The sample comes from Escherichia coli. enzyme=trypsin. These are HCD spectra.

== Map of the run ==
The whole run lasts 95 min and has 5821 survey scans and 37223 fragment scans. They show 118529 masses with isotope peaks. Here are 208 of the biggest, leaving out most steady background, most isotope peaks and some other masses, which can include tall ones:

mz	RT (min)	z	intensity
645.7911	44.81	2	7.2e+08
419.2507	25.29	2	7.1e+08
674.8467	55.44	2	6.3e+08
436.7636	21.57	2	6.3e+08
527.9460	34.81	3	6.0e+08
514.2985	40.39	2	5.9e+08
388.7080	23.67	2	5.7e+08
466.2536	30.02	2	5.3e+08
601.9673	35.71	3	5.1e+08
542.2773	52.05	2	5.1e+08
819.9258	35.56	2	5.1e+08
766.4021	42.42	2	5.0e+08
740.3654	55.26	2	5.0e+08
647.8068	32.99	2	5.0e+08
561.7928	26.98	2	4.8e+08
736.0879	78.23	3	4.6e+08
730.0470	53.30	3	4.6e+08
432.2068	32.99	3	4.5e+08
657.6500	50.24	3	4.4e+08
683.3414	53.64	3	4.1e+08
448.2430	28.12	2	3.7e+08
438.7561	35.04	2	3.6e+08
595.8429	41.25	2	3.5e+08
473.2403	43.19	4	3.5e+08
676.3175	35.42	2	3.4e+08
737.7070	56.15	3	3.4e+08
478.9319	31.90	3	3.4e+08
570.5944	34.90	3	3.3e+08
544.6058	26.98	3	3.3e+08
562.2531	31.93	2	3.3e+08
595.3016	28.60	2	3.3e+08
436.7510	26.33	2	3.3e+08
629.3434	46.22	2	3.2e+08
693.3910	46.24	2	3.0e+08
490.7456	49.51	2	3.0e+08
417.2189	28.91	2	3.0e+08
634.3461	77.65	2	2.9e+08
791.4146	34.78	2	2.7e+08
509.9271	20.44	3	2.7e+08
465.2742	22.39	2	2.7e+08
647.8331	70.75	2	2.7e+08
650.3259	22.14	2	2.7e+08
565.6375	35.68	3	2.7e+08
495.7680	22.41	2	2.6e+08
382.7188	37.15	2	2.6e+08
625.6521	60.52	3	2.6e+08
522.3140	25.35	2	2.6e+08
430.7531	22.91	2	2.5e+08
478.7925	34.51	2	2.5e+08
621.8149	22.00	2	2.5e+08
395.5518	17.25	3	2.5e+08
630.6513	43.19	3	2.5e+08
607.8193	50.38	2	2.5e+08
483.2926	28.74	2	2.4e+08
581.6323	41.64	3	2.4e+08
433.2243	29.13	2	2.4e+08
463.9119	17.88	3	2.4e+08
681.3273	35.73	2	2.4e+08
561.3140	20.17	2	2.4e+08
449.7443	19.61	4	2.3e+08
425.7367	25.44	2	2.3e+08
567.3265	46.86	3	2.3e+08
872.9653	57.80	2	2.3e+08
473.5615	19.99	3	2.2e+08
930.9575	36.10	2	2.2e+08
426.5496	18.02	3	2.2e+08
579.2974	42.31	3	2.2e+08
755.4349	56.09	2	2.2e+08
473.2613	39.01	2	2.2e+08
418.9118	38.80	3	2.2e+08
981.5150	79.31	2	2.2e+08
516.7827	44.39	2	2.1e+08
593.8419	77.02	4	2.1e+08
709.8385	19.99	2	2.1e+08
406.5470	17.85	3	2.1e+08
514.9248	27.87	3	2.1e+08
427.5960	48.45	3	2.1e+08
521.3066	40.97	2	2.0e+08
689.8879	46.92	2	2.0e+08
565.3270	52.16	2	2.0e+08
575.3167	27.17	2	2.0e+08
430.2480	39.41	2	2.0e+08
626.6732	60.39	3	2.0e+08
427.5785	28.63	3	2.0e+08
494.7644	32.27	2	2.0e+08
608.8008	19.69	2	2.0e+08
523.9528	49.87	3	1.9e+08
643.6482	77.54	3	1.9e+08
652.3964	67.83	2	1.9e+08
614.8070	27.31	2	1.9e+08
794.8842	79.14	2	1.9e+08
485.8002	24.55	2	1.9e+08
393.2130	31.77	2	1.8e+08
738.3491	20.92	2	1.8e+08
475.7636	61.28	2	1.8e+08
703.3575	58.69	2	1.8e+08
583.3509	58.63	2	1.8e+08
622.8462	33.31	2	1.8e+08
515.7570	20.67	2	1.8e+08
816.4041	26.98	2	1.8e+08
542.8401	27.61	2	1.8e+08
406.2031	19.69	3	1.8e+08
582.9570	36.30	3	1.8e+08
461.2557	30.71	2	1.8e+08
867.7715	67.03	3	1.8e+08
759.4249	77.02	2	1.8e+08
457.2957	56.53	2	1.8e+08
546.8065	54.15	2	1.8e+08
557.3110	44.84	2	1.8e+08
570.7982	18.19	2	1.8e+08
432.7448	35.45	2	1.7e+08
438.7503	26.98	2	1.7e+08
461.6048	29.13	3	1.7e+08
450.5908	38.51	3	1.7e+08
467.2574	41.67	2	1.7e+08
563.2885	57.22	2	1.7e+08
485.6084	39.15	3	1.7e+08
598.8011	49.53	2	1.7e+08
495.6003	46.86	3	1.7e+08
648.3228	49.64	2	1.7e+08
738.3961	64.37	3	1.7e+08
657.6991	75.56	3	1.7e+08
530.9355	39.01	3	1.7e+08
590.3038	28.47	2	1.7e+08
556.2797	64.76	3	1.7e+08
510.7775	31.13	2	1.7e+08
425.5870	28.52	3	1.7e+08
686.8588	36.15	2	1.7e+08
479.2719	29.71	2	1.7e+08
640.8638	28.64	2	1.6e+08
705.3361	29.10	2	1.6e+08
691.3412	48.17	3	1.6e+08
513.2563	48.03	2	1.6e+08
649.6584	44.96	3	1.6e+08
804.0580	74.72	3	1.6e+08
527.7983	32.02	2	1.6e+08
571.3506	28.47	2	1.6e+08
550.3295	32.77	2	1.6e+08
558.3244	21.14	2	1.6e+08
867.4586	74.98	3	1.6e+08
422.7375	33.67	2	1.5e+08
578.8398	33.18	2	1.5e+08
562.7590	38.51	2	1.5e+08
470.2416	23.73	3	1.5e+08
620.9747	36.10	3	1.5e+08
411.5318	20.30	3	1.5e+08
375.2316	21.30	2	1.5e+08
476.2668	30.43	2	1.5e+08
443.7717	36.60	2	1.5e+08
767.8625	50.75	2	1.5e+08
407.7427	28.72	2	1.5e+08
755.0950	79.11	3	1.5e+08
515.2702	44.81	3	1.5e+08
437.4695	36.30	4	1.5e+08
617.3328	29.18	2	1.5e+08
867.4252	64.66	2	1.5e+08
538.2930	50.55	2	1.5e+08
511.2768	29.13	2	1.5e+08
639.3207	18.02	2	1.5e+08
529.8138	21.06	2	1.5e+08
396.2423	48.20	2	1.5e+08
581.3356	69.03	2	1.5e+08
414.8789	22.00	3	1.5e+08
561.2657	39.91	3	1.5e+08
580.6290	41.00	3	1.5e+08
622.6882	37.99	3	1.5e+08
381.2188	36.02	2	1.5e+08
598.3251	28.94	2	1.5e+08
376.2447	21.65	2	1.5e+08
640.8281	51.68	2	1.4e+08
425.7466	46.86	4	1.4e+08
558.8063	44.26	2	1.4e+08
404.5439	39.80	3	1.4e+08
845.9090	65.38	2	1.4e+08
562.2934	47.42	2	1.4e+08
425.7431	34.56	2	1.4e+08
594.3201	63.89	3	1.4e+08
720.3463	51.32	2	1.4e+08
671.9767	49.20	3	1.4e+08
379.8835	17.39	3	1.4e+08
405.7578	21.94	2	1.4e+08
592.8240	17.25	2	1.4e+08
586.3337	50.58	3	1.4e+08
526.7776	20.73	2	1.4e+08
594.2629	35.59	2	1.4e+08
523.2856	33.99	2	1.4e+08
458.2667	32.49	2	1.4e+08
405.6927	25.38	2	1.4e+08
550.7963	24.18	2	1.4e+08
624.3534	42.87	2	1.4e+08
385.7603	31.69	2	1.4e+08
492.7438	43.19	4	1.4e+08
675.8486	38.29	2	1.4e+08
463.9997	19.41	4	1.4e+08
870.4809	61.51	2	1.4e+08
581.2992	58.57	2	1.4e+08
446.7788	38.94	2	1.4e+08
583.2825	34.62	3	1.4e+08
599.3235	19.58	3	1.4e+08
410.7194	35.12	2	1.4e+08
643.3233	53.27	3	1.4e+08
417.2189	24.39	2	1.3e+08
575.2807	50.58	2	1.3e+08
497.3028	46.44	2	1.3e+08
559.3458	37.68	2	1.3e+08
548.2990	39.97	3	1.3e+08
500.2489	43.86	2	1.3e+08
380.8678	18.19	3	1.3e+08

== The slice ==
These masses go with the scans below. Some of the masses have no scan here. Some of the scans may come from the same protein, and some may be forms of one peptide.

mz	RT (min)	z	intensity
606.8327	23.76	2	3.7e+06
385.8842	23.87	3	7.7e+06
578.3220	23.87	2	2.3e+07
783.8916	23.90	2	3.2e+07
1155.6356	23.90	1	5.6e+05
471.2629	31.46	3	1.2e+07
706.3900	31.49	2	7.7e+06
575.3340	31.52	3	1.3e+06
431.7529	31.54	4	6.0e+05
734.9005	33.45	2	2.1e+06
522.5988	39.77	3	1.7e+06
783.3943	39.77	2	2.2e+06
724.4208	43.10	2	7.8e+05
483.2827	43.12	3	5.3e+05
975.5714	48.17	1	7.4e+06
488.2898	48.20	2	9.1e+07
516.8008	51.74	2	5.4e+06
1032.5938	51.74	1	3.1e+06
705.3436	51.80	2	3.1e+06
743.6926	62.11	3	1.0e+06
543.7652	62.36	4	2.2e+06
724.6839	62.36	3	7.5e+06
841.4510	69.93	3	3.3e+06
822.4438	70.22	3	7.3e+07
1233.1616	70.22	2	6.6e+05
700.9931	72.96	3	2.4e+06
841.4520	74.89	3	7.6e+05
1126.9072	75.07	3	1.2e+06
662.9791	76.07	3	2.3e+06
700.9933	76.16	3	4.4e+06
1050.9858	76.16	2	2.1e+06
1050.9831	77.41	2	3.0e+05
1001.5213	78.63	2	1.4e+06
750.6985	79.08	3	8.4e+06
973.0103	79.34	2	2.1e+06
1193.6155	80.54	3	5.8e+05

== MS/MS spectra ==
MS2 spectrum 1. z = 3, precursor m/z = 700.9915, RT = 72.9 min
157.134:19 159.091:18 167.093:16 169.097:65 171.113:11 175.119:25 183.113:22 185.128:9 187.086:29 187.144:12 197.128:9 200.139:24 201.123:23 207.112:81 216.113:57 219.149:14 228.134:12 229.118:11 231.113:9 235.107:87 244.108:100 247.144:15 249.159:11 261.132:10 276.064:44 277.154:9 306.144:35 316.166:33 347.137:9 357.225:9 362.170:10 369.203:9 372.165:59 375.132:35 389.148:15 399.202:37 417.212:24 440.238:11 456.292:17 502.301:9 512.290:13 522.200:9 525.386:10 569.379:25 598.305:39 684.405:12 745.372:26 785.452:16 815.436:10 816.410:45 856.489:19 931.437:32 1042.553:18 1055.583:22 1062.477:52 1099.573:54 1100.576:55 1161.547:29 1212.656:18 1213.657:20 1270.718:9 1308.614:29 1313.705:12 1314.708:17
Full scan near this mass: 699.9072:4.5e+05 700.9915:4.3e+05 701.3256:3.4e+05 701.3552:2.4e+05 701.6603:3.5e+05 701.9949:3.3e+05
Best candidate: YAALC(cam)DVFVMDAFGTAH(cam)R
Reliability: 90%
Other contenders: -
Marked peaks:
175.12	y1
207.11	a2
235.11	b2
306.14	b3
362.17	int. DVF
369.20	y2
375.13	int. C(cam)DV
389.15	int. LC(cam)D
440.24	y3
522.20	int. C(cam)DVF
598.31	y5
745.37	y6
816.41	y7
931.44	y8
1062.48	y9
1161.55	y10
1308.61	y11

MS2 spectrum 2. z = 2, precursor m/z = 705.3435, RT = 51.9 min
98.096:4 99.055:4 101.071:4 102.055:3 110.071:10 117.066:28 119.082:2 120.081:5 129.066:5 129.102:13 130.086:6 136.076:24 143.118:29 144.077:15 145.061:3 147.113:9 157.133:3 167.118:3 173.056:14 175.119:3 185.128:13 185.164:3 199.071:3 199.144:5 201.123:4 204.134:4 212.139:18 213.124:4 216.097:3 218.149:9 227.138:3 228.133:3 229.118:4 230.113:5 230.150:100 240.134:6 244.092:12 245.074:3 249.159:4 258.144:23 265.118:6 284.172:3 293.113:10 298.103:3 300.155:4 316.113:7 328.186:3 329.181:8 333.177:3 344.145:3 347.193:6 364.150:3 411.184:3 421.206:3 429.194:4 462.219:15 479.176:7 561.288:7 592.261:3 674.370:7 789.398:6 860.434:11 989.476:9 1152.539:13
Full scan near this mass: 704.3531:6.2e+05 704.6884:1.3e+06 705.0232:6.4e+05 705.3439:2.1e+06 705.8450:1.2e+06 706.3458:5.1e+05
Best candidate: (cam)-SLYEADLVDEAK
Reliability: 85%
Other contenders: -
Marked peaks:
102.06	immonium E
117.07	a1
129.10	y1-H2O
130.09	y1-NH3
136.08	immonium Y
145.06	b1
147.11	y1
201.12	y2-NH3
218.15	y2
229.12	int. DL
230.15	a2
240.13	b2-H2O
258.14	b2
265.12	int. YE-CO
293.11	int. YE
298.10	int. EAD-H2O
300.16	int. ADL
316.11	int. EAD
328.19	int. DLV
329.18	y3-H2O
344.15	int. VDE
347.19	y3
364.15	int. YEA
421.21	b3
429.19	int. EADL
462.22	y4
479.18	int. YEAD
561.29	y5
674.37	y6
789.40	y7
860.43	y8
989.48	y9
1152.54	y10

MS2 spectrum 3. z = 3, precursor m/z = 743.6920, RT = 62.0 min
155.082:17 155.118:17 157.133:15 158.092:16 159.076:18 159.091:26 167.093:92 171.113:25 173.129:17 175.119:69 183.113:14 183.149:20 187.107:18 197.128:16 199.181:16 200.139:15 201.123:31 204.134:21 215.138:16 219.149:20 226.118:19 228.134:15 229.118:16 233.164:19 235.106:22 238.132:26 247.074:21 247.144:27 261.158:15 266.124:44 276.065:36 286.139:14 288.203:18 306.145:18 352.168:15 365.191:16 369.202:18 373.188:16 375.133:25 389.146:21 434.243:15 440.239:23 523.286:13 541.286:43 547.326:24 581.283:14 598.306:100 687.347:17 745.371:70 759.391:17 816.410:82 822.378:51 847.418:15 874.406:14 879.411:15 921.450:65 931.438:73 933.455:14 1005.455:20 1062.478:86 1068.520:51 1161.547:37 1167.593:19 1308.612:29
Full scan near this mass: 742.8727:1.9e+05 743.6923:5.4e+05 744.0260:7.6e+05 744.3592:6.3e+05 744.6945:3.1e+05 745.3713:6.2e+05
Relative to scan 1, this peptide measures about 128.10 Da heavier. Shared peaks include scan 1's y3, y5, y6, y7, y8, y9, y10 and y11. Moved by the same mass: that scan's b3 to 434.24 (b4 here).
Best candidate: KYAALC(cam)DVFVMDAFGTAH(cam)R
Reliability: 90%
Other contenders: -
Marked peaks:
158.09	y1-NH3
159.08	int. GT
175.12	y1
219.15	int. VF-CO
235.11	int. YA
238.13	int. AH(cam)-CO
247.07	int. MD
247.14	int. VF
266.12	int. AH(cam)
276.07	int. C(cam)D
306.15	int. YAA
352.17	y2-NH3
369.20	y2
373.19	y6++
375.13	int. C(cam)DV
389.15	int. LC(cam)D
434.24	b4
440.24	y3
541.29	y4
547.33	b5
581.28	y10++
598.31	y5
745.37	y6
816.41	y7
822.38	b7
921.45	b8
931.44	y8
1062.48	y9
1068.52	b9
1161.55	y10
1167.59	b10
1308.61	y11

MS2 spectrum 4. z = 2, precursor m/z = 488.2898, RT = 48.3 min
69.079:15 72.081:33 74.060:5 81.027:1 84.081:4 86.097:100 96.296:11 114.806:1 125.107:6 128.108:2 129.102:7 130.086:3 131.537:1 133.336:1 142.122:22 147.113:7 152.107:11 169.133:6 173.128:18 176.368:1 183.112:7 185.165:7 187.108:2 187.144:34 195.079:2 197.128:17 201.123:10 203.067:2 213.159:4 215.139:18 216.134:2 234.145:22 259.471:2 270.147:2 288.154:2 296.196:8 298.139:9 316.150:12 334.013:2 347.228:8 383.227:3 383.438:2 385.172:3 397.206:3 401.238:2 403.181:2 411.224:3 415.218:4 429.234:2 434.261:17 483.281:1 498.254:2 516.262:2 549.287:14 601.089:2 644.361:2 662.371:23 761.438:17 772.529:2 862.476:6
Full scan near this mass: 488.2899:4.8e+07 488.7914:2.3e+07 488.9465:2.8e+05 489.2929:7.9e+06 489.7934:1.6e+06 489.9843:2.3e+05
Best candidate: LTVLDSLSK
Reliability: 99%
Other contenders: -
Marked peaks:
72.08	immonium V
74.06	immonium T
84.08	immonium K-NH3
86.10	immonium L/I
129.10	y1-H2O
130.09	y1-NH3
147.11	y1
173.13	int. TV-CO
183.11	int. TV-H2O
185.17	int. VL-CO
187.14	a2
197.13	b2-H2O
201.12	int. TV
203.07	int. DS
213.16	int. VL
215.14	b2
216.13	y2-H2O
234.15	y2
270.15	int. SLS-H2O
288.15	int. SLS
296.20	b3-H2O
298.14	int. LDS-H2O
316.15	int. LDS
347.23	y3
403.18	int. DSLS
415.22	int. VLDS
429.23	int. TVLD
434.26	y4
549.29	y5
644.36	y6-H2O
662.37	y6
761.44	y7

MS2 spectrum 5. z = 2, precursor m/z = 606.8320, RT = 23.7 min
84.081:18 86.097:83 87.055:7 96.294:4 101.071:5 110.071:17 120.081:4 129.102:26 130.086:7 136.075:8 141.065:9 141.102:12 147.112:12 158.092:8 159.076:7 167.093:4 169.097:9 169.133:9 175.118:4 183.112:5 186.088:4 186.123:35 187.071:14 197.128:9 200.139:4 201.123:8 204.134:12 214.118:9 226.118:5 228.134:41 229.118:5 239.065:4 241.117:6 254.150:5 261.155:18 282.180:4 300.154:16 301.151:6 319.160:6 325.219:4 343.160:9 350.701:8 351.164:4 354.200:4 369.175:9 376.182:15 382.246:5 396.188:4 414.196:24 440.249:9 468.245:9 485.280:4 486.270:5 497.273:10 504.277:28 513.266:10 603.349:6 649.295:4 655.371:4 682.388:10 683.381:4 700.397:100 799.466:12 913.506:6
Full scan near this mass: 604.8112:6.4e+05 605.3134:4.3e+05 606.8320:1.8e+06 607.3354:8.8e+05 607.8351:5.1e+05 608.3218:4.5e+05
Best candidate: ADLNVPVK(cam)DGK
Reliability: 55%
Other contenders: ADLNVPVKD(cam)GK (20%)
The fragments leave the site open.
Marked peaks for the leading candidate:
84.08	immonium K-NH3
86.10	immonium L/I
87.06	immonium N
129.10	y1-H2O
130.09	y1-NH3
147.11	y1
159.08	a2
169.13	int. VP-CO
186.12	y2-H2O
187.07	b2
197.13	int. VP
200.14	int. LN-CO
201.12	int. DL-CO
204.13	y2
214.12	int. NV
228.13	int. LN
229.12	int. DL
300.15	b3
301.15	y3-H2O
319.16	y3
343.16	int. DLN
350.70	y6++
382.25	int. PVK(cam)
396.19	b4-H2O
414.20	b4
486.27	y4-H2O
497.27	int. PVK(cam)D
504.28	y4
513.27	b5
603.35	y5
682.39	y6-H2O
700.40	y6
799.47	y7
913.51	y8

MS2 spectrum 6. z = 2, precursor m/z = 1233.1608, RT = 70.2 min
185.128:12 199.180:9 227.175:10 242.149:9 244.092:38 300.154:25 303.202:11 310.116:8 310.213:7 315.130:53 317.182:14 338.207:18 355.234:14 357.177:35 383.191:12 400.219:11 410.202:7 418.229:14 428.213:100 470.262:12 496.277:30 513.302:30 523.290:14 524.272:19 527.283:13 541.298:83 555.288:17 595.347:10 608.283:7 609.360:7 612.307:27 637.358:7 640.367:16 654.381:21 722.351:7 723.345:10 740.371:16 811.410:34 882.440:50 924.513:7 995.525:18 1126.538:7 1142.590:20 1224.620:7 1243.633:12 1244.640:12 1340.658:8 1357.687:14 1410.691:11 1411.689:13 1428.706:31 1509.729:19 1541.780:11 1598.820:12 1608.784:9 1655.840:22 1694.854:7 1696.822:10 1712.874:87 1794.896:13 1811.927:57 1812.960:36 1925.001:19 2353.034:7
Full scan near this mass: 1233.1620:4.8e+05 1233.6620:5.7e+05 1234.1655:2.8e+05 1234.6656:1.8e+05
Best candidate: IADQLIVGGGIANTFIAAQGHDVGK
Reliability: 99%
Other contenders: -
Marked peaks:
185.13	b2
199.18	int. LI-CO
227.18	int. LI
242.15	int. QL
244.09	int. DQ
300.15	b3
303.20	y3
310.12	int. GHD
315.13	int. ADQ
355.23	int. QLI
357.18	int. DQL
400.22	y4-H2O
410.20	b4-H2O
418.23	y4
428.21	b4
470.26	int. DQLI
513.30	a5
523.29	b5-H2O
524.27	b5-NH3
541.30	b5
555.29	y5
612.31	y6
637.36	b6-NH3
654.38	b6
722.35	y7-H2O
723.35	y7-NH3
740.37	y7
811.41	y8
882.44	y9
924.51	b10
995.53	y10
1142.59	y11
1243.63	y12
1244.64	y12 M+1
1340.66	y13-NH3
1357.69	y13
1410.69	y14-H2O
1411.69	y14-NH3
1428.71	y14
1541.78	y15
1598.82	y16
1655.84	y17
1694.85	y18-H2O
1712.87	y18
1794.90	y19-NH3
1811.93	y19
1925.00	y20

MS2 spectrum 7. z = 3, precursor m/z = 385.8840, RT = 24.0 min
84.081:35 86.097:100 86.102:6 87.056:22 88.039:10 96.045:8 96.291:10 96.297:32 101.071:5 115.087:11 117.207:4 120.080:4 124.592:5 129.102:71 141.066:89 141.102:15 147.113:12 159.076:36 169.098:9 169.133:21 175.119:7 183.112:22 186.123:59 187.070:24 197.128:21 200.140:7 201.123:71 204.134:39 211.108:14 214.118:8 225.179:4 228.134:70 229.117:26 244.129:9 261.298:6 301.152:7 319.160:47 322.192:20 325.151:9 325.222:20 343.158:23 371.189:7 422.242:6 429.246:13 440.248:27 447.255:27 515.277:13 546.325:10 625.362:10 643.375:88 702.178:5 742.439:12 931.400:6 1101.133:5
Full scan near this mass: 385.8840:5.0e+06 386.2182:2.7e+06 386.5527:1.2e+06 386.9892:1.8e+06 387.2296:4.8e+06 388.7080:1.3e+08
Best candidate: ADLNVPVKDGK
Reliability: 99%
Other contenders: -
Marked peaks:
84.08	immonium K-NH3
86.10	immonium L/I
87.06	immonium N
88.04	immonium D
129.10	y1-H2O
147.11	y1
159.08	a2
186.12	y2-H2O
187.07	b2
204.13	y2
301.15	y3-H2O
319.16	y3
322.19	y6++
325.22	int. PVK
343.16	int. DLN
429.25	y4-H2O
440.25	int. PVKD
447.26	y4
546.33	y5
625.36	y6-H2O
643.38	y6
742.44	y7

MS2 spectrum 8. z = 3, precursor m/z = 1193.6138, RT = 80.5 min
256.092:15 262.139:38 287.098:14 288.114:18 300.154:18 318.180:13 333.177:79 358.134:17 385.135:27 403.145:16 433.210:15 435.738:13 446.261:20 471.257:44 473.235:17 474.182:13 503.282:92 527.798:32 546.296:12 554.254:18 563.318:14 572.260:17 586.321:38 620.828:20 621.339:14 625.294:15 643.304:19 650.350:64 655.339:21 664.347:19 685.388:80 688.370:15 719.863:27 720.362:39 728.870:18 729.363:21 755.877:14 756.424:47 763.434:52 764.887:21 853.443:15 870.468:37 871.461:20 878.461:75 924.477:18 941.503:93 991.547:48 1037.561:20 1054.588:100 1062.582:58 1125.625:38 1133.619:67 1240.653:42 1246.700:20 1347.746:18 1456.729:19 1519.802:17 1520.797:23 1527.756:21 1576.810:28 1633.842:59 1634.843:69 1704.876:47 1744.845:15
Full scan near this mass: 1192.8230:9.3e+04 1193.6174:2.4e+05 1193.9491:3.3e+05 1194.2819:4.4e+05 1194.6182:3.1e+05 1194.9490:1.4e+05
Best candidate: (cam)-KGTEIVANAIADSEAFSIAGGGDTLAAIDLFGIADK
Reliability: 55%
Other contenders: K(cam)GTEIVANAIADSEAFSIAGGGDTLAAIDLFGIADK (10%)
The fragments leave the site open.
Marked peaks for the leading candidate:
262.14	y2
287.10	int. GGGD
300.15	int. IAD
318.18	int. LFG
333.18	y3
403.15	int. ADSE
433.21	int. DLFG
435.74	b8++
446.26	y4
471.26	b9++
473.24	b4
503.28	y5
527.80	b10++
563.32	b11++
586.32	b5
620.83	b12++
650.35	y6
655.34	b13-H2O++
664.35	b13++
685.39	b6
719.86	b14-H2O++
720.36	b14-H2O++ M+1
728.87	b14++
755.88	b15-NH3++
756.42	b7
763.43	y7
853.44	b8-NH3
870.47	b8
878.46	y8
924.48	b9-NH3
941.50	b9
991.55	y9
1037.56	b10-NH3
1054.59	b10
1062.58	y10
1125.63	b11
1133.62	y11
1240.65	b12
1246.70	y12
1347.75	y13
1456.73	b14
1519.80	y15
1520.80	y15 M+1
1527.76	b15
1576.81	y16
1633.84	y17
1634.84	y17 M+1
1704.88	y18
1744.85	b17-NH3

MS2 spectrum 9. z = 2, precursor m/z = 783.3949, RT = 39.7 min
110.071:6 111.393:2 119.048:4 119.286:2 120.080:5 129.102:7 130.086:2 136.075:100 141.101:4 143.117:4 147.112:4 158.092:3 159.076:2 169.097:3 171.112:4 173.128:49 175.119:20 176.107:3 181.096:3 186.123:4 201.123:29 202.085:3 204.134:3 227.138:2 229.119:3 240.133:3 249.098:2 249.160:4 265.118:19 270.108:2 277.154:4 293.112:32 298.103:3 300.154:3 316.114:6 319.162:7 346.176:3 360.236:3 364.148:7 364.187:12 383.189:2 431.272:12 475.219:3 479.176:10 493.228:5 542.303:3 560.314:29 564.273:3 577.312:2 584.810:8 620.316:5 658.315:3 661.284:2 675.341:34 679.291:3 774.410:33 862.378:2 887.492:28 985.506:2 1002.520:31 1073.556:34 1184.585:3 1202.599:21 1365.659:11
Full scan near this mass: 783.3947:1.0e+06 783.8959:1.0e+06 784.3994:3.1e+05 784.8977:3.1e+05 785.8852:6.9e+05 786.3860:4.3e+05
Best candidate: SLYEADLVDEAK(cam)R
Reliability: 90%
Other contenders: -
Marked peaks:
136.08	immonium Y
158.09	y1-NH3
173.13	a2
175.12	y1
201.12	b2
229.12	int. DL
249.16	int. LY-CO
265.12	int. YE-CO
277.15	int. LY
293.11	int. YE
298.10	int. EAD-H2O
300.15	int. ADL
316.11	int. EAD
346.18	b3-H2O
360.24	y2
364.15	int. YEA
364.19	b3
431.27	y3
475.22	b4-H2O
479.18	int. YEAD
493.23	b4
542.30	y4-H2O
560.31	y4
658.32	y5-NH3
661.28	b6-H2O
675.34	y5
679.29	b6
774.41	y6
887.49	y7
1002.52	y8
1073.56	y9
1184.59	y10-H2O
1202.60	y10
1365.66	y11

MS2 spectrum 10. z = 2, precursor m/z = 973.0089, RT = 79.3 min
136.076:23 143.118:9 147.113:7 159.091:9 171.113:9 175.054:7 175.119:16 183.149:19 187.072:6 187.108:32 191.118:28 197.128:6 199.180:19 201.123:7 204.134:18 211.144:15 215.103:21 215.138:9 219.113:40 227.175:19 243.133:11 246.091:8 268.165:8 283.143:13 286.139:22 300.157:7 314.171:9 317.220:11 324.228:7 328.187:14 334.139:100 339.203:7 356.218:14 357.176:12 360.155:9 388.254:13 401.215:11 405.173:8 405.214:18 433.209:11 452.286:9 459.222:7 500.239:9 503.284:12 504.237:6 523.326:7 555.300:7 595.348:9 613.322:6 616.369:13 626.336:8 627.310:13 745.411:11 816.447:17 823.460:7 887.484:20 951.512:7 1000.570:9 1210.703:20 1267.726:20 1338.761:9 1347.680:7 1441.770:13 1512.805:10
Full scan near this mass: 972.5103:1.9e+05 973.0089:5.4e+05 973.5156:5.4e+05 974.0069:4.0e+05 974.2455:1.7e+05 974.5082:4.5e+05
Best candidate: FADVACAGPLLAAELDALGK
Reliability: 99%
Other contenders: -
Marked peaks:
143.12	int. VA-CO
147.11	y1
171.11	int. VA
175.05	int. AC
183.15	int. PL-CO
187.07	int. AD
187.11	y2-NH3
191.12	a2
199.18	int. LL-CO
204.13	y2
211.14	int. PL
215.10	int. DV
215.14	int. EL-CO
219.11	b2
227.18	int. LL
243.13	int. EL
246.09	int. ACA
268.17	int. GPL
286.14	int. ADV
300.16	int. LDA
314.17	int. AEL
317.22	y3
324.23	int. PLL
334.14	b3
339.20	int. AGPL
357.18	int. ADVA
388.25	y4
405.21	a4
433.21	b4
503.28	y5
595.35	int. PLLAAE
616.37	y6
745.41	y7
816.45	y8
887.48	y9
1000.57	y10
1210.70	y12
1267.73	y13
1338.76	y14
1441.77	y15
1512.81	y16

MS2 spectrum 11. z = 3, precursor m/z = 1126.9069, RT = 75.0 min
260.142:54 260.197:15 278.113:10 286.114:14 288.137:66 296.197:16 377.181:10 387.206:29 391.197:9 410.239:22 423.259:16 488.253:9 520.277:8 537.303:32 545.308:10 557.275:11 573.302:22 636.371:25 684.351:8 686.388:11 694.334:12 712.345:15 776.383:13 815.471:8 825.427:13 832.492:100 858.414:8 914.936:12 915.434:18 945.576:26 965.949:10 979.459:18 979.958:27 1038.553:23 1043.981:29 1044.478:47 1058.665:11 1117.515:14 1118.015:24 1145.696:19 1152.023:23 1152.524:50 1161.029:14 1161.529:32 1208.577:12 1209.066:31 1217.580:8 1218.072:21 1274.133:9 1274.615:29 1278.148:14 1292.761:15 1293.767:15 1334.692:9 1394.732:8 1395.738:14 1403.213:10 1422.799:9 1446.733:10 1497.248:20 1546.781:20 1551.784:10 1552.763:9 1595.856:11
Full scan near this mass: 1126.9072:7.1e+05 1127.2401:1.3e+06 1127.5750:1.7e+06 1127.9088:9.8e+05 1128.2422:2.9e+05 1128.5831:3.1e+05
Best candidate: (cam)-VMVTSHLGRPTEGEYNEEFSLLPVVNYLK
Reliability: 70%
Other contenders: -
Marked peaks:
260.14	a2
260.20	y2
278.11	int. YN
288.14	b2
296.20	int. PVV
377.18	int. VNY
387.21	b3
391.20	int. NYL
410.24	int. PVVN
423.26	y3
488.25	b4
520.28	y4-NH3
537.30	y4
557.28	b5-H2O
573.30	int. PVVNY
636.37	y5
684.35	a6
686.39	int. PVVNYL
694.33	b6-H2O
712.35	b6
776.38	b14++
815.47	y7-NH3
825.43	b7
832.49	y7
914.94	b16++
915.43	b16++ M+1
945.58	y8
979.46	b17++
979.96	b17++ M+1
1038.55	b9
1043.98	b18++
1044.48	b18++ M+1
1058.67	y9
1117.52	b19++
1118.02	b19++ M+1
1145.70	y10
1152.02	b20-H2O++
1152.52	b20-NH3++
1161.03	b20++
1161.53	b20++ M+1
1209.07	b21-NH3++
1217.58	b21++
1218.07	b21++ M+1
1292.76	y11
1293.77	y11 M+1

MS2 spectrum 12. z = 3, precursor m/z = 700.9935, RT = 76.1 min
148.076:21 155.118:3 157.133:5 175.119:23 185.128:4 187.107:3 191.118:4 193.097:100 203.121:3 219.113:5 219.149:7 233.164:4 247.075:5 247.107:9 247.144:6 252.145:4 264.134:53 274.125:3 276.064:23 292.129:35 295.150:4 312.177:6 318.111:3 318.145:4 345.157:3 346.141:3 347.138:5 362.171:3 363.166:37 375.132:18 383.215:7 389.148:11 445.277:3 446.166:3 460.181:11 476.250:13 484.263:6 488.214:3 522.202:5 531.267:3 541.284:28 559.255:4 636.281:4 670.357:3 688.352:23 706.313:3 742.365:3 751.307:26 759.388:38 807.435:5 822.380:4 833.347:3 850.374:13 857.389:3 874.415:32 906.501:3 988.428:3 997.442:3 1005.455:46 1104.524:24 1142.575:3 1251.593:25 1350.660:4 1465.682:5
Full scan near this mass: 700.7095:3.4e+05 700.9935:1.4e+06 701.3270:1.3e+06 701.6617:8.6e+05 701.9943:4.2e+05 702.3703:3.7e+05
Best candidate: (cam)-YAALC(cam)DVFVMDAFGTAHR
Reliability: 75%
Other contenders: -
Marked peaks:
157.13	int. AL-CO
175.12	y1
185.13	int. AL
191.12	int. AF-CO
193.10	a1
219.11	int. AF
219.15	int. VF-CO
247.08	int. MD
247.14	int. VF
264.13	a2
276.06	int. C(cam)D
292.13	b2
295.15	y2-NH3
312.18	y2
318.11	int. MDA
345.16	b3-H2O
346.14	int. VMD
362.17	int. DVF
363.17	b3
375.13	int. C(cam)DV
383.22	y3
389.15	int. LC(cam)D
476.25	b4
484.26	y4
488.21	int. LC(cam)DV
522.20	int. C(cam)DVF
541.28	y5
636.28	b5
688.35	y6
742.37	y7-NH3
751.31	b6
759.39	y7
822.38	a7
850.37	b7
857.39	y8-NH3
874.42	y8
988.43	y9-NH3
997.44	b8
1005.46	y9
1104.52	y10
1251.59	y11
1350.66	y12
1465.68	y13

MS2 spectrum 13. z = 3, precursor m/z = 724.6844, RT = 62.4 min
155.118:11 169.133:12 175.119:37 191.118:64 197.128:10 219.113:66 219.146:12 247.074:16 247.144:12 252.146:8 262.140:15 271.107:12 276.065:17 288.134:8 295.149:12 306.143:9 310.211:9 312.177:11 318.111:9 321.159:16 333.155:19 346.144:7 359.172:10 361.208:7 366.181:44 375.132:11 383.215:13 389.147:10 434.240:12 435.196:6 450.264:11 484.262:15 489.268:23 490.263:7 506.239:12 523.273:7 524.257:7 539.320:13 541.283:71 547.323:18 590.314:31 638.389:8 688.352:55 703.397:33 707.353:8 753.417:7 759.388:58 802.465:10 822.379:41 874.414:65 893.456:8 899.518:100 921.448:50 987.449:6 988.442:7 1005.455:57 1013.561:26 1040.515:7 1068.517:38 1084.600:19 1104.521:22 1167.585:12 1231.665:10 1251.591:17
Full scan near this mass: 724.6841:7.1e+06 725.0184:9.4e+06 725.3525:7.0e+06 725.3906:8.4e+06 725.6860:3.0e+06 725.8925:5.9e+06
Relative to scan 3, this peptide measures about 57.02 Da lighter. Shared peaks include that scan's b4, b5, b7, b8, b9, b10 and y1. Moved by the same mass: scan 3's y2 to 312.18, y3 to 383.22, y4 to 484.26, y5 to 541.28, y6 to 688.35.
Best candidate: KYAALC(cam)DVFVMDAFGTAHR
Reliability: 99%
Other contenders: -
Marked peaks:
175.12	y1
191.12	int. AF-CO
219.11	int. AF
247.07	int. MD
247.14	int. VF
262.14	y5-H2O++
276.07	int. C(cam)D
295.15	y2-NH3
306.14	int. YAA
312.18	y2
318.11	int. MDA
346.14	int. VMD
375.13	int. C(cam)DV
383.22	y3
389.15	int. LC(cam)D
434.24	b4
484.26	y4
523.27	y5-H2O
524.26	y5-NH3
541.28	y5
547.32	b5
688.35	y6
707.35	b6
759.39	y7
822.38	b7
874.41	y8
893.46	a8
921.45	b8
987.45	y9-H2O
1005.46	y9
1040.52	a9
1068.52	b9
1104.52	y10
1167.59	b10
1251.59	y11

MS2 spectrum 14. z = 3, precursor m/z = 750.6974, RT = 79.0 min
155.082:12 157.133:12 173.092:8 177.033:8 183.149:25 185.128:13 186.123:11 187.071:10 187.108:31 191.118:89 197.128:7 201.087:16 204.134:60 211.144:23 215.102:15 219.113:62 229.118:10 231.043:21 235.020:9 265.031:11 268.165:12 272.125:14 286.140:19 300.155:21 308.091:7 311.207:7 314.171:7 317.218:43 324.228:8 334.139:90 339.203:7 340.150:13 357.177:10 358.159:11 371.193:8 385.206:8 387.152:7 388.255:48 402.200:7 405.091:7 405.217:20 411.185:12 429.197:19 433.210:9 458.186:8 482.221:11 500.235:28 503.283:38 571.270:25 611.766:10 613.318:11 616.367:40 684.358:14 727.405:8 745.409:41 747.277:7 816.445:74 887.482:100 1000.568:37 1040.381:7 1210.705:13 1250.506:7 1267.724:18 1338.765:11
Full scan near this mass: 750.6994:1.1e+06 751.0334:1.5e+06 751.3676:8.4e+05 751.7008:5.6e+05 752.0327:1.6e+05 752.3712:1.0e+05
Compared with scan 10, the neutral mass is about 305.07 Da heavier. Recurring here: that scan's y6, y7, y8, y9, y10, y12, y13 and y14.
Best candidate: FADVAC(gsh)AGPLLAAELDALGK
Reliability: 85%
Other contenders: -
Marked peaks:
155.08	int. GP
157.13	int. LA-CO
173.09	int. AE-CO
183.15	int. PL-CO
185.13	int. LA
186.12	y2-H2O
187.07	int. AD
187.11	y2-NH3
191.12	a2
201.09	int. AE
204.13	y2
211.14	int. PL
215.10	int. DV
219.11	b2
229.12	int. LD
268.17	int. GPL
272.13	int. AAE
286.14	int. ADV
300.16	int. LDA
314.17	int. AEL
317.22	y3
324.23	int. PLL
334.14	b3
339.20	int. AGPL
340.15	int. ELD-H2O
357.18	int. ADVA
358.16	int. ELD
385.21	int. LAAE
388.26	y4
429.20	int. AELD
433.21	b4
503.28	y5
616.37	y6
727.41	y7-H2O
745.41	y7
816.45	y8
887.48	y9
1000.57	y10
1040.38	b8
1210.71	y12
1250.51	b10
1267.72	y13
1338.77	y14

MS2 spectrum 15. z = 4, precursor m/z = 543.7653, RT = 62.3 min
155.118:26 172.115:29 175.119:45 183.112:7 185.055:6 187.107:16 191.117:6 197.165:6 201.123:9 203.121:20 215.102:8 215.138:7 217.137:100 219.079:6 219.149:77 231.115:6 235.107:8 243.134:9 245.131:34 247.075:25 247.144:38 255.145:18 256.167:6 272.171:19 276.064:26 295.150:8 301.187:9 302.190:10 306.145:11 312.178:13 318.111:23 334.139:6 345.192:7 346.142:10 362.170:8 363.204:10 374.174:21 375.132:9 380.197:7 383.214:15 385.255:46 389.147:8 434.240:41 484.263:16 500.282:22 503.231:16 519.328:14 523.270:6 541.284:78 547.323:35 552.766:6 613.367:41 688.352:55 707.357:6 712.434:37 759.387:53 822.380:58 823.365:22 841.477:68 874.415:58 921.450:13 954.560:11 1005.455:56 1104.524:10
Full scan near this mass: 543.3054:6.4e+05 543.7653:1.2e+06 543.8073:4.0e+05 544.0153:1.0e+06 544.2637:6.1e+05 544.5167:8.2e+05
Same neutral mass as scan 13, in a different charge state and at about the same time. Recurring here: that scan's y3, y4, y5, y6, y7, y8, y9 and y10.
Best candidate: KYAALC(cam)DVFVMDAFGTAHR
Reliability: 99%
Other contenders: -
Marked peaks:
175.12	y1
187.11	int. DV-CO
203.12	int. VM-CO
215.10	int. DV
219.08	int. MD-CO
219.15	int. VF-CO
231.12	int. VM
235.11	int. YA
247.08	int. MD
247.14	int. VF
256.17	int. AAL
276.06	int. C(cam)D
295.15	y2-NH3
306.15	int. YAA
312.18	y2
318.11	int. MDA
334.14	int. DAF
345.19	b3-H2O
346.14	int. VMD
362.17	int. DVF
363.20	b3
375.13	int. C(cam)DV
380.20	y7++
383.21	y3
389.15	int. LC(cam)D
434.24	b4
484.26	y4
503.23	y9++
519.33	a5
523.27	y5-H2O
541.28	y5
547.32	b5
552.77	y10++
688.35	y6
707.36	b6
759.39	y7
822.38	b7
874.42	y8
921.45	b8
1005.46	y9
1104.52	y10
Likely co-fragmented peptide: MLEVLDIPR, charge 2, m/z 543.31; its peaks: b2 245.13, y2 272.17, b3 374.17, y3 385.26, y4 500.28, y5 613.37, y6 712.43, y7 841.48, y8 954.56

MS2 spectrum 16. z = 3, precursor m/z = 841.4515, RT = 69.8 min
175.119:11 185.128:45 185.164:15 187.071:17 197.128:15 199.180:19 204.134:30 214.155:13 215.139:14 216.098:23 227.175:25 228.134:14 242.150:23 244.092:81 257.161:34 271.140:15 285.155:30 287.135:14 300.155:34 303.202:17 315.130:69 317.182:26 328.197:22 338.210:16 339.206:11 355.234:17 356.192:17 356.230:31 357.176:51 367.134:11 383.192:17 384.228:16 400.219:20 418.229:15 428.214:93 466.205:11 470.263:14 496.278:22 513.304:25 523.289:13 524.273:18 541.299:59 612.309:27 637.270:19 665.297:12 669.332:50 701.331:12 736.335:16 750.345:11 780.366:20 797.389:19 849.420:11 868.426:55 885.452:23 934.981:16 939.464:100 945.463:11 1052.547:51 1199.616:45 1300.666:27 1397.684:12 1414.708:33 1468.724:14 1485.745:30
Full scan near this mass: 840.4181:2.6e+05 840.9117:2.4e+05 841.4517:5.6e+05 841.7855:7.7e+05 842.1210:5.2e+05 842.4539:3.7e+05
Against scan 6, the neutral mass is about 57.03 Da heavier. The peaks in common include scan 6's b2, b3, b4, b5, y3 and y4. Shifted by that mass: scan 6's y5 to 612.31, y6 to 669.33, y7 to 797.39, y8 to 868.43, y9 to 939.46.
Best candidate: IADQLIVGGGIANTFIAAQGH(cam)DVGK
Reliability: 90%
Other contenders: -
Marked peaks:
185.13	b2
187.07	int. AD
199.18	int. LI-CO
204.13	y2
214.16	int. QL-CO
216.10	int. NT
227.18	int. LI
228.13	int. GGI
242.15	int. QL
244.09	int. DQ
271.14	int. AAQ
285.16	int. GGGI
287.14	int. ANT
300.16	b3
303.20	y3
315.13	int. ADQ
355.23	int. QLI
356.19	int. GIAN
357.18	int. DQL
367.13	int. GH(cam)D
400.22	y4-H2O
418.23	y4
428.21	b4
466.21	int. GH(cam)DV
470.26	int. DQLI
513.30	a5
523.29	b5-H2O
524.27	b5-NH3
541.30	b5
612.31	y5
669.33	y6
780.37	y7-NH3
797.39	y7
868.43	y8
885.45	y18++
934.98	y19++
939.46	y9
1052.55	y10
1199.62	y11
1300.67	y12
1397.68	y13-NH3
1414.71	y13
1468.72	y14-NH3
1485.75	y14

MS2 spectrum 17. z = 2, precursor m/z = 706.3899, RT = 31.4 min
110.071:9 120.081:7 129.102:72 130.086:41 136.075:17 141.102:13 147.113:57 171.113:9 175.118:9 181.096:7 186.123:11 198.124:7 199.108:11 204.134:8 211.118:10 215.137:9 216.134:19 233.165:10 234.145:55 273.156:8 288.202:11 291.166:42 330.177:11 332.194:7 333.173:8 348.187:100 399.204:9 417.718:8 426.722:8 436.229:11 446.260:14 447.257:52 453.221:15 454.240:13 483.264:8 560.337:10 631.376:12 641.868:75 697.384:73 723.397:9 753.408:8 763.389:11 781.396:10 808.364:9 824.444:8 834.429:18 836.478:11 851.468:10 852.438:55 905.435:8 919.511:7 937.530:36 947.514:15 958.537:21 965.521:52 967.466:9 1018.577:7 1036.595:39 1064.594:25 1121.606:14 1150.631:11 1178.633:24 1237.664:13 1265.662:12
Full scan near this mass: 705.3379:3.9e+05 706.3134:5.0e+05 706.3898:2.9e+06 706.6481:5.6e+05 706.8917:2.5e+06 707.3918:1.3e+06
Best candidate: EPARPMVAIVGGSK
Reliability: 99%
Other contenders: -
Marked peaks:
129.10	y1-H2O
130.09	y1-NH3
147.11	y1
171.11	int. VA
199.11	a2
216.13	y2-H2O
234.15	y2
273.16	y3-H2O
291.17	y3
330.18	y4-H2O
348.19	y4
399.20	int. PMVA
417.72	b8-H2O++
426.72	b8++
436.23	b4-H2O
447.26	y5
454.24	b4
483.26	b9++
560.34	y6
631.38	y7
641.87	y13++
697.38	parent-H2O++
753.41	a7
763.39	b7-H2O
781.40	b7
824.44	a8
834.43	b8-H2O
852.44	b8
937.53	a9
947.51	b9-H2O
958.54	y10
965.52	b9
1036.60	a10
1064.59	b10
1121.61	b11
1150.63	a12
1178.63	b12
1237.66	a13
1265.66	b13

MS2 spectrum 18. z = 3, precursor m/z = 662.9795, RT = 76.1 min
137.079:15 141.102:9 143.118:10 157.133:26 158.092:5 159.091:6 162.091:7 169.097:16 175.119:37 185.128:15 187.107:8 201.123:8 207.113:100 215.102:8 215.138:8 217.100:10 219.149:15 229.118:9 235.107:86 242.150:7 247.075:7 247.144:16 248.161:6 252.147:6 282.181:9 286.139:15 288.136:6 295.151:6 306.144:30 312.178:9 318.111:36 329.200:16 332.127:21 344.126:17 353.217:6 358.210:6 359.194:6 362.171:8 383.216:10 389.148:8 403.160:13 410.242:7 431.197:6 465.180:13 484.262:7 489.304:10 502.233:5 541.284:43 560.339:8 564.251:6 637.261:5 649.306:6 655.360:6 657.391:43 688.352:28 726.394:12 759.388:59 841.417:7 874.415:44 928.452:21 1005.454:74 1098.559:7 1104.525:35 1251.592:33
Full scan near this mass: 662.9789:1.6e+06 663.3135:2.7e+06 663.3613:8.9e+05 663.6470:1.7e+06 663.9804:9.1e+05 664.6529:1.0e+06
Relative to scan 1, this peptide measures about 114.04 Da lighter. Shared peaks include that scan's b2, b3 and y1. Moved by the same mass: that scan's y5 to 484.26 (y4 here).
Best candidate: YAALCDVFVMDAFGTAHR
Reliability: 99%
Other contenders: -
Marked peaks:
157.13	int. AL-CO
158.09	y1-NH3
175.12	y1
185.13	int. AL
187.11	int. DV-CO
207.11	a2
215.10	int. DV
217.10	int. LC
219.15	int. VF-CO
235.11	b2
247.08	int. MD
247.14	int. VF
288.14	b3-H2O
295.15	y2-NH3
306.14	b3
312.18	y2
318.11	int. CDV
332.13	int. LCD
362.17	int. DVF
383.22	y3
431.20	int. LCDV
465.18	int. CDVF
484.26	y4
541.28	y5
637.26	b6
688.35	y6
759.39	y7
874.42	y8
1005.45	y9
1104.53	y10
1251.59	y11

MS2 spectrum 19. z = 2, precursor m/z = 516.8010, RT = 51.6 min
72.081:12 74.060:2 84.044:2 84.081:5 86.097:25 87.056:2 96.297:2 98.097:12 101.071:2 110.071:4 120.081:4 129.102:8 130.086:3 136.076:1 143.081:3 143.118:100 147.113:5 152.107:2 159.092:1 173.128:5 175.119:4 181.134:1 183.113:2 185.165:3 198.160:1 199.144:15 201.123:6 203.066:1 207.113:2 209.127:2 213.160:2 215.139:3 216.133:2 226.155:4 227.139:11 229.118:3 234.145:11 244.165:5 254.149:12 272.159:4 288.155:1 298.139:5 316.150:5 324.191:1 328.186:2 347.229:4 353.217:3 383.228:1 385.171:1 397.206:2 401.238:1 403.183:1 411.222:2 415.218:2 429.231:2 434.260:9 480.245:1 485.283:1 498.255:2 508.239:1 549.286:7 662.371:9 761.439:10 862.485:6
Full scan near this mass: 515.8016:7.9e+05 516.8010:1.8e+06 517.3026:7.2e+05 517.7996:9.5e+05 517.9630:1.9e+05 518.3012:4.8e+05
Relative to scan 4, this peptide measures about 57.02 Da heavier. The peaks in common include that scan's y1, y2, y3, y4, y5, y6 and y7. Shifted by that mass: that scan's b2 to 272.16.
Best candidate: (cam)-LTVLDSLSK
Reliability: 90%
Other contenders: -
Marked peaks:
72.08	immonium V
74.06	immonium T
84.08	immonium K-NH3
86.10	immonium L/I
129.10	y1-H2O
130.09	y1-NH3
143.12	a1
147.11	y1
173.13	int. TV-CO
183.11	int. TV-H2O
185.17	int. VL-CO
201.12	int. TV
203.07	int. DS
213.16	int. VL
216.13	y2-H2O
229.12	int. LD
234.15	y2
244.17	a2
254.15	b2-H2O
272.16	b2
288.16	int. SLS
298.14	int. LDS-H2O
316.15	int. LDS
328.19	int. VLD
347.23	y3
353.22	b3-H2O
403.18	int. DSLS
415.22	int. VLDS
429.23	int. TVLD
434.26	y4
549.29	y5
662.37	y6
761.44	y7
862.49	y8

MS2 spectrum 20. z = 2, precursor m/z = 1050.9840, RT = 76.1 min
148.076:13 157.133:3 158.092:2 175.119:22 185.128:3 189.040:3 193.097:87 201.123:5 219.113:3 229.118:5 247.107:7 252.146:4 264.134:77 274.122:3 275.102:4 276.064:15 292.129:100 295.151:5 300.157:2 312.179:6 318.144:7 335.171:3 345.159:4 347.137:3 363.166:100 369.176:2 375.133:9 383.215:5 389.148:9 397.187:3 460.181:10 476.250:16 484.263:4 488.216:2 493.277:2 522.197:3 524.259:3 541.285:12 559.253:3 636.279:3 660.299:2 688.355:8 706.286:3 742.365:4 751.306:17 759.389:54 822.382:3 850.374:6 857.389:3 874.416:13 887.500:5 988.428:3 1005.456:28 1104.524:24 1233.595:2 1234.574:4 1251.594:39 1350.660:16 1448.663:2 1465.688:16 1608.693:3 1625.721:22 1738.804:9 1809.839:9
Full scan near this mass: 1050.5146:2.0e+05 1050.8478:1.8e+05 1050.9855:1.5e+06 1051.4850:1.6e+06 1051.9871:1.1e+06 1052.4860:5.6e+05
Relative to scan 18, the neutral mass is about 114.04 Da heavier. Recurring here: scan 18's y4, y5, y6, y7, y8, y9, y10 and y11. Moved by the same mass: that scan's b6 to 751.31.
Best candidate: (cam)-YAALC(cam)DVFVMDAFGTAHR
Reliability: 75%
Other contenders: -
Marked peaks:
157.13	int. AL-CO
158.09	y1-NH3
175.12	y1
185.13	int. AL
193.10	a1
219.11	int. AF
264.13	a2
274.12	b2-H2O
276.06	int. C(cam)D
292.13	b2
295.15	y2-NH3
312.18	y2
335.17	a3
345.16	b3-H2O
363.17	b3
375.13	int. C(cam)DV
383.22	y3
389.15	int. LC(cam)D
476.25	b4
484.26	y4
488.22	int. LC(cam)DV
524.26	y5-NH3
541.29	y5
636.28	b5
688.36	y6
742.37	y7-NH3
751.31	b6
759.39	y7
822.38	a7
850.37	b7
857.39	y8-NH3
874.42	y8
988.43	y9-NH3
1005.46	y9
1104.52	y10
1234.57	y11-NH3
1251.59	y11
1350.66	y12
1448.66	y13-NH3
1465.69	y13
1608.69	y14-NH3
1625.72	y14
1738.80	y15
1809.84	y16

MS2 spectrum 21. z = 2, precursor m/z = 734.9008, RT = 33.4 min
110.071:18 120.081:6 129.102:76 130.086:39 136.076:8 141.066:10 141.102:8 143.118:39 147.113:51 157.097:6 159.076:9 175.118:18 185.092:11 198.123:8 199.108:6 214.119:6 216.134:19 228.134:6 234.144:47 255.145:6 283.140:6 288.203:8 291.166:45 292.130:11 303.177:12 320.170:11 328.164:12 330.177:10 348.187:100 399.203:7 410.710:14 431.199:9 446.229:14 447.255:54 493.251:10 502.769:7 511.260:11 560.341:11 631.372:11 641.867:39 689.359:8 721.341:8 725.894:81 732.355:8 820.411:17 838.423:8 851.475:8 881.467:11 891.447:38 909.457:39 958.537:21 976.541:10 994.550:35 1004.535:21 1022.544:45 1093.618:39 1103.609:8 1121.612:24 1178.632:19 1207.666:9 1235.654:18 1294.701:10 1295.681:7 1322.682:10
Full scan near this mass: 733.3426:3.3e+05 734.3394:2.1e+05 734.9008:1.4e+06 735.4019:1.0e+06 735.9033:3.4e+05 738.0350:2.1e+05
Relative to scan 17, this peptide measures about 57.02 Da heavier. Recurring here: scan 17's y2, y3, y4, y5, y6, y7, y10 and y13++. Shifted by that mass: that scan's b4 to 511.26, b7 to 838.42, b8 to 909.46, b9 to 1022.54, b10 to 1121.61.
Best candidate: (cam)-EPARPMVAIVGGSK
Reliability: 75%
Other contenders: E(cam)PARPMVAIVGGSK (15%)
The fragments leave the site open.
Marked peaks for the leading candidate:
129.10	y1-H2O
130.09	y1-NH3
147.11	y1
157.10	int. VG
159.08	a1
214.12	int. VGG
216.13	y2-H2O
234.14	y2
291.17	y3
330.18	y4-H2O
348.19	y4
399.20	int. PMVA
410.71	b7-H2O++
446.23	b8-H2O++
447.26	y5
493.25	b4-H2O
502.77	b9-H2O++
511.26	b4
560.34	y6
631.37	y7
641.87	y13++
721.34	b6-H2O
725.89	parent-H2O++
820.41	b7-H2O
838.42	b7
881.47	a8
891.45	b8-H2O
909.46	b8
958.54	y10
994.55	a9
1004.54	b9-H2O
1022.54	b9
1093.62	a10
1103.61	b10-H2O
1121.61	b10
1178.63	b11
1207.67	a12
1235.65	b12
1322.68	b13

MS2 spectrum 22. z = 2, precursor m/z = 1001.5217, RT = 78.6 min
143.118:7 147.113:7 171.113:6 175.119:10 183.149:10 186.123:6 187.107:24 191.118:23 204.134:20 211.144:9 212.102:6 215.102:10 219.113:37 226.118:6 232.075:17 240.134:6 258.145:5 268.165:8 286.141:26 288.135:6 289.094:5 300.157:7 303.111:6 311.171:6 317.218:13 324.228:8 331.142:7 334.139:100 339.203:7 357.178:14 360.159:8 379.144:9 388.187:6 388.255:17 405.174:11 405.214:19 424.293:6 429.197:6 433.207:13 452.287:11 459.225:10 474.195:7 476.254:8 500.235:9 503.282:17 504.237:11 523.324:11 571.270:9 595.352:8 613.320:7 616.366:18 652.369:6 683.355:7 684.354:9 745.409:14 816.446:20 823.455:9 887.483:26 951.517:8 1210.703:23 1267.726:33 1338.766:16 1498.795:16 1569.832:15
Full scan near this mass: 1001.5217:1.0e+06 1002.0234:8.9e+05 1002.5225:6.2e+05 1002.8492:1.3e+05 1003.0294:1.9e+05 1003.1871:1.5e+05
Against scan 10, the neutral mass is about 57.03 Da heavier. Shared peaks include scan 10's y5, y6, y7, y8, y9, y12, y13 and y14. Moved by the same mass: scan 10's y15 to 1498.80, y16 to 1569.83.
Best candidate: FADVAC(cam)AGPLLAAELDALGK
Reliability: 99%
Other contenders: -
Marked peaks:
143.12	int. VA-CO
147.11	y1
171.11	int. VA
183.15	int. PL-CO
186.12	y2-H2O
187.11	y2-NH3
191.12	a2
204.13	y2
211.14	int. PL
215.10	int. DV
219.11	b2
226.12	int. AGP
232.08	int. AC(cam)
268.17	int. GPL
286.14	int. ADV
289.09	int. C(cam)AG
300.16	int. LDA
303.11	int. AC(cam)A
317.22	y3
324.23	int. PLL
331.14	int. VAC(cam)
334.14	b3
339.20	int. AGPL
357.18	int. ADVA
388.26	y4
405.21	a4
429.20	int. AELD
433.21	b4
503.28	y5
616.37	y6
745.41	y7
816.45	y8
887.48	y9
1210.70	y12
1267.73	y13
1338.77	y14
1498.80	y15
1569.83	y16

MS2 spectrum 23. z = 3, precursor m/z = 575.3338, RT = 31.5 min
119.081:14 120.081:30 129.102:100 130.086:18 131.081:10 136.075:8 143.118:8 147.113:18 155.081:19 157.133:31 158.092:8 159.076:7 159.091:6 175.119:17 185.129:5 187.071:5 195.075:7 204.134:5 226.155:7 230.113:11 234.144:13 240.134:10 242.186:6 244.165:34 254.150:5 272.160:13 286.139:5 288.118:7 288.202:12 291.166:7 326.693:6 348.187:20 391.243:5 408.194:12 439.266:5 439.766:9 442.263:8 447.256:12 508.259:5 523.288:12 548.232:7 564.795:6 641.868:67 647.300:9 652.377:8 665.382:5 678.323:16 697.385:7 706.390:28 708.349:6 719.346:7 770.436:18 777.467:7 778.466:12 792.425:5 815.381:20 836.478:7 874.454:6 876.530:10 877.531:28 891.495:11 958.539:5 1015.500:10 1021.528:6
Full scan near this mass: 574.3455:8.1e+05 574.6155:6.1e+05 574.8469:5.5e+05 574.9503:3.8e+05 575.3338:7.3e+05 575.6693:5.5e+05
Relative to scan 17, this peptide measures about 312.21 Da heavier. Shared peaks include that scan's y1, y2, y3, y4, y5, y10 and y13++.
Best candidate: ALKEPARPMVAIVGGSK
Reliability: 99%
Other contenders: -
Marked peaks:
129.10	y1-H2O
130.09	y1-NH3
147.11	y1
157.13	a2
185.13	b2
234.14	y2
272.16	y6-NH3++
291.17	y3
348.19	y4
442.26	b4
447.26	y5
641.87	y13++
697.39	y14-H2O++
706.39	y14++
770.44	y15++
958.54	y10

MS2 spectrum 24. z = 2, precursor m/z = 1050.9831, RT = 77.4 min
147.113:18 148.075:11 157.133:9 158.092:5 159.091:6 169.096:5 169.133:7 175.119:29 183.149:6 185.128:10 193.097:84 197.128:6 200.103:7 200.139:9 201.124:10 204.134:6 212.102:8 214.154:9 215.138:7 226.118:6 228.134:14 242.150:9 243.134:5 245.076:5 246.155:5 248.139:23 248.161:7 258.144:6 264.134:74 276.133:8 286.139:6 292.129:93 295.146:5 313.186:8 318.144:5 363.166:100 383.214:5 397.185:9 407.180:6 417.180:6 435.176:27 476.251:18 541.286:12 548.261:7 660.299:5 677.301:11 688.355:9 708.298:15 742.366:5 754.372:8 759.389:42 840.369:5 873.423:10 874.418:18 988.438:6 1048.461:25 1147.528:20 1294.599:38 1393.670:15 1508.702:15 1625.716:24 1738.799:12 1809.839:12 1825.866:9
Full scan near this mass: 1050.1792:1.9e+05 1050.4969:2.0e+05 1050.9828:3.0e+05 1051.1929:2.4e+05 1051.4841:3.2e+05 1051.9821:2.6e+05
Against scan 18, this peptide measures about 114.03 Da heavier. The peaks in common include scan 18's y1, y3, y5, y6, y7 and y8.
Best candidate: (cam)-YAALC(cam)DVFVMDAFGTAHR
Reliability: 75%
Other contenders: -
Marked peaks:
157.13	int. AL-CO
158.09	y1-NH3
175.12	y1
185.13	int. AL
193.10	a1
264.13	a2
276.13	int. AFG
292.13	b2
363.17	b3
383.21	y3
417.18	int. VMDA
476.25	b4
541.29	y5
688.36	y6
742.37	y7-NH3
759.39	y7
874.42	y8
988.44	y9-NH3
1625.72	y14
1738.80	y15
1809.84	y16

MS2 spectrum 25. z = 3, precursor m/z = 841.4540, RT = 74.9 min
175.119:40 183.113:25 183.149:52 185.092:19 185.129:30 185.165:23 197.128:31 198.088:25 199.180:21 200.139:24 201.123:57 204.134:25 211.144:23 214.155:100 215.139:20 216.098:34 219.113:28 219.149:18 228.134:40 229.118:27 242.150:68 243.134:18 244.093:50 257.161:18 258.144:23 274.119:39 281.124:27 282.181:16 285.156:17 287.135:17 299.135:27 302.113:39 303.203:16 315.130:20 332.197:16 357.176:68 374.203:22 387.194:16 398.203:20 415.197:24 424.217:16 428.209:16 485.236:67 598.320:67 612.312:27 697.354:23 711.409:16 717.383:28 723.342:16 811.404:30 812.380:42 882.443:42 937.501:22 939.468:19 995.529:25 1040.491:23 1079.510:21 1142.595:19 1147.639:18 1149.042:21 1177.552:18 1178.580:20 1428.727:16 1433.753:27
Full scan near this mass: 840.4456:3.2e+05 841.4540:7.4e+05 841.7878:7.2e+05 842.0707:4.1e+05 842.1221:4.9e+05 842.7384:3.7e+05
Relative to scan 6, the neutral mass is about 57.03 Da heavier. The peaks in common include scan 6's y3, y6, y8, y9, y10, y11 and y14. Moved by the same mass: that scan's b4 to 485.24, b5 to 598.32, b6 to 711.41.
Best candidate: (cam)-IADQLIVGGGIANTFIAAQGHDVGK
Reliability: 75%
Other contenders: -
Marked peaks:
204.13	y2
214.16	a2
228.13	int. GGI
242.15	b2
285.16	int. GGGI
287.14	int. ANT
303.20	y3
315.13	int. ADQ
332.20	int. FIA
357.18	b3
485.24	b4
598.32	b5
612.31	y6
711.41	b6
723.34	y7-NH3
811.40	y8
882.44	y9
995.53	y10
1142.60	y11
1147.64	b12-H2O
1428.73	y14

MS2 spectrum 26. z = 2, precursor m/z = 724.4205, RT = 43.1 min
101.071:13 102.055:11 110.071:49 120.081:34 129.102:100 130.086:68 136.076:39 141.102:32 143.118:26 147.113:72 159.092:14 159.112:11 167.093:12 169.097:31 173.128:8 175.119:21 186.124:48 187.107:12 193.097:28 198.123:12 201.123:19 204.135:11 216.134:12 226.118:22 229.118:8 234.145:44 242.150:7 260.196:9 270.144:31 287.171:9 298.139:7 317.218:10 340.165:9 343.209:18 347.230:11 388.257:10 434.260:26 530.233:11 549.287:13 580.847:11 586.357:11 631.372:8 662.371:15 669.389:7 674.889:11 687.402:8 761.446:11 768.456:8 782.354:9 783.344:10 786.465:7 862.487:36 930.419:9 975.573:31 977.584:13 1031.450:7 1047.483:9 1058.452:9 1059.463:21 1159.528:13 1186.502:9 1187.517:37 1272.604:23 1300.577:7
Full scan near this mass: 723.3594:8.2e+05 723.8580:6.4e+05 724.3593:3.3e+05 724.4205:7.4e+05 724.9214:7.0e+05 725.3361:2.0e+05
Against scan 19, this peptide measures about 415.24 Da heavier. The peaks in common include that scan's y1, y2, y3, y4, y5, y6, y7 and y8. Moved by the same mass: scan 19's b2 to 687.40 (b6 here).
Best candidate: VSTK(cam)LTVLDSLSK
Reliability: 90%
Other contenders: -
Marked peaks:
129.10	y1-H2O
130.09	y1-NH3
147.11	y1
159.11	a2
169.10	b2-H2O
187.11	b2
216.13	y2-H2O
234.15	y2
270.14	b3-H2O
347.23	y3
434.26	y4
549.29	y5
580.85	y10++
586.36	b5
631.37	y11++
662.37	y6
669.39	b6-H2O
674.89	y12++
687.40	b6
761.45	y7
768.46	b7-H2O
786.47	b7
862.49	y8
975.57	y9

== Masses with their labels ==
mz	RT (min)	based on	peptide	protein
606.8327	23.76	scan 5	ADLNVPVK(cam)DGK (uncertain)	pgk, if the peptide is right
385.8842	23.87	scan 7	ADLNVPVKDGK	pgk
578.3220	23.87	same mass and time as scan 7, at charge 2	ADLNVPVKDGK	pgk
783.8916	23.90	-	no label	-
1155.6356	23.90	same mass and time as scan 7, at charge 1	ADLNVPVKDGK	pgk
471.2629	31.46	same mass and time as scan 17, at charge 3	EPARPMVAIVGGSK	pgk
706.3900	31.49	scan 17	EPARPMVAIVGGSK	pgk
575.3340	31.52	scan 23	ALKEPARPMVAIVGGSK	pgk
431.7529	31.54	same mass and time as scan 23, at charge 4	ALKEPARPMVAIVGGSK	pgk
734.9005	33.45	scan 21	(cam)-EPARPMVAIVGGSK (site uncertain)	pgk
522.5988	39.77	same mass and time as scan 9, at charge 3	SLYEADLVDEAK(cam)R	pgk
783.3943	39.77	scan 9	SLYEADLVDEAK(cam)R	pgk
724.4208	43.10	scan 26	VSTK(cam)LTVLDSLSK	pgk
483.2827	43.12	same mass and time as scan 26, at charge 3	VSTK(cam)LTVLDSLSK	pgk
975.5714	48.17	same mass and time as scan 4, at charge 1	LTVLDSLSK	pgk
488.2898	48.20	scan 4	LTVLDSLSK	pgk
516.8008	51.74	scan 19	(cam)-LTVLDSLSK	pgk
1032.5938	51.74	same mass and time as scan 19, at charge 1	(cam)-LTVLDSLSK	pgk
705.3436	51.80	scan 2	(cam)-SLYEADLVDEAK	pgk
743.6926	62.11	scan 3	KYAALC(cam)DVFVMDAFGTAH(cam)R	pgk
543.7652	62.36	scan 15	KYAALC(cam)DVFVMDAFGTAHR	pgk
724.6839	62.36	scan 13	KYAALC(cam)DVFVMDAFGTAHR	pgk
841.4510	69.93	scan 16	IADQLIVGGGIANTFIAAQGH(cam)DVGK	pgk
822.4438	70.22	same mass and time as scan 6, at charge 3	IADQLIVGGGIANTFIAAQGHDVGK	pgk
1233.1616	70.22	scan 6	IADQLIVGGGIANTFIAAQGHDVGK	pgk
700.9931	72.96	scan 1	YAALC(cam)DVFVMDAFGTAH(cam)R	pgk
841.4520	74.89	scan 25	(cam)-IADQLIVGGGIANTFIAAQGHDVGK (uncertain)	pgk, if the peptide is right
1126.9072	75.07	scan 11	(cam)-VMVTSHLGRPTEGEYNEEFSLLPVVNYLK (uncertain)	pgk, if the peptide is right
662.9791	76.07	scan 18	YAALCDVFVMDAFGTAHR	pgk
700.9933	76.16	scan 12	(cam)-YAALC(cam)DVFVMDAFGTAHR (uncertain)	pgk, if the peptide is right
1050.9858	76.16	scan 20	(cam)-YAALC(cam)DVFVMDAFGTAHR (uncertain)	pgk, if the peptide is right
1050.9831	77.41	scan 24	(cam)-YAALC(cam)DVFVMDAFGTAHR (uncertain)	pgk, if the peptide is right
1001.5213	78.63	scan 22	FADVAC(cam)AGPLLAAELDALGK	pgk
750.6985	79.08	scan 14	FADVAC(gsh)AGPLLAAELDALGK	pgk
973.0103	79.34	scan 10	FADVACAGPLLAAELDALGK	pgk
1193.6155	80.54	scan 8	(cam)-KGTEIVANAIADSEAFSIAGGGDTLAAIDLFGIADK (uncertain)	pgk, if the peptide is right

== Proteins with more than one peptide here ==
- Scans 1, 2, 3, 4, 6, 7, 9, 10, 13, 14, 15, 16, 17, 18, 19, 21, 22, 23 and 26: 11 peptides of Phosphoglycerate kinase (pgk, Q8XD03). These scans cover residues 20-30, 128-146 and 157-244 of its 387 residues. Scans 5, 8, 11, 12, 20, 24 and 25 may belong here too.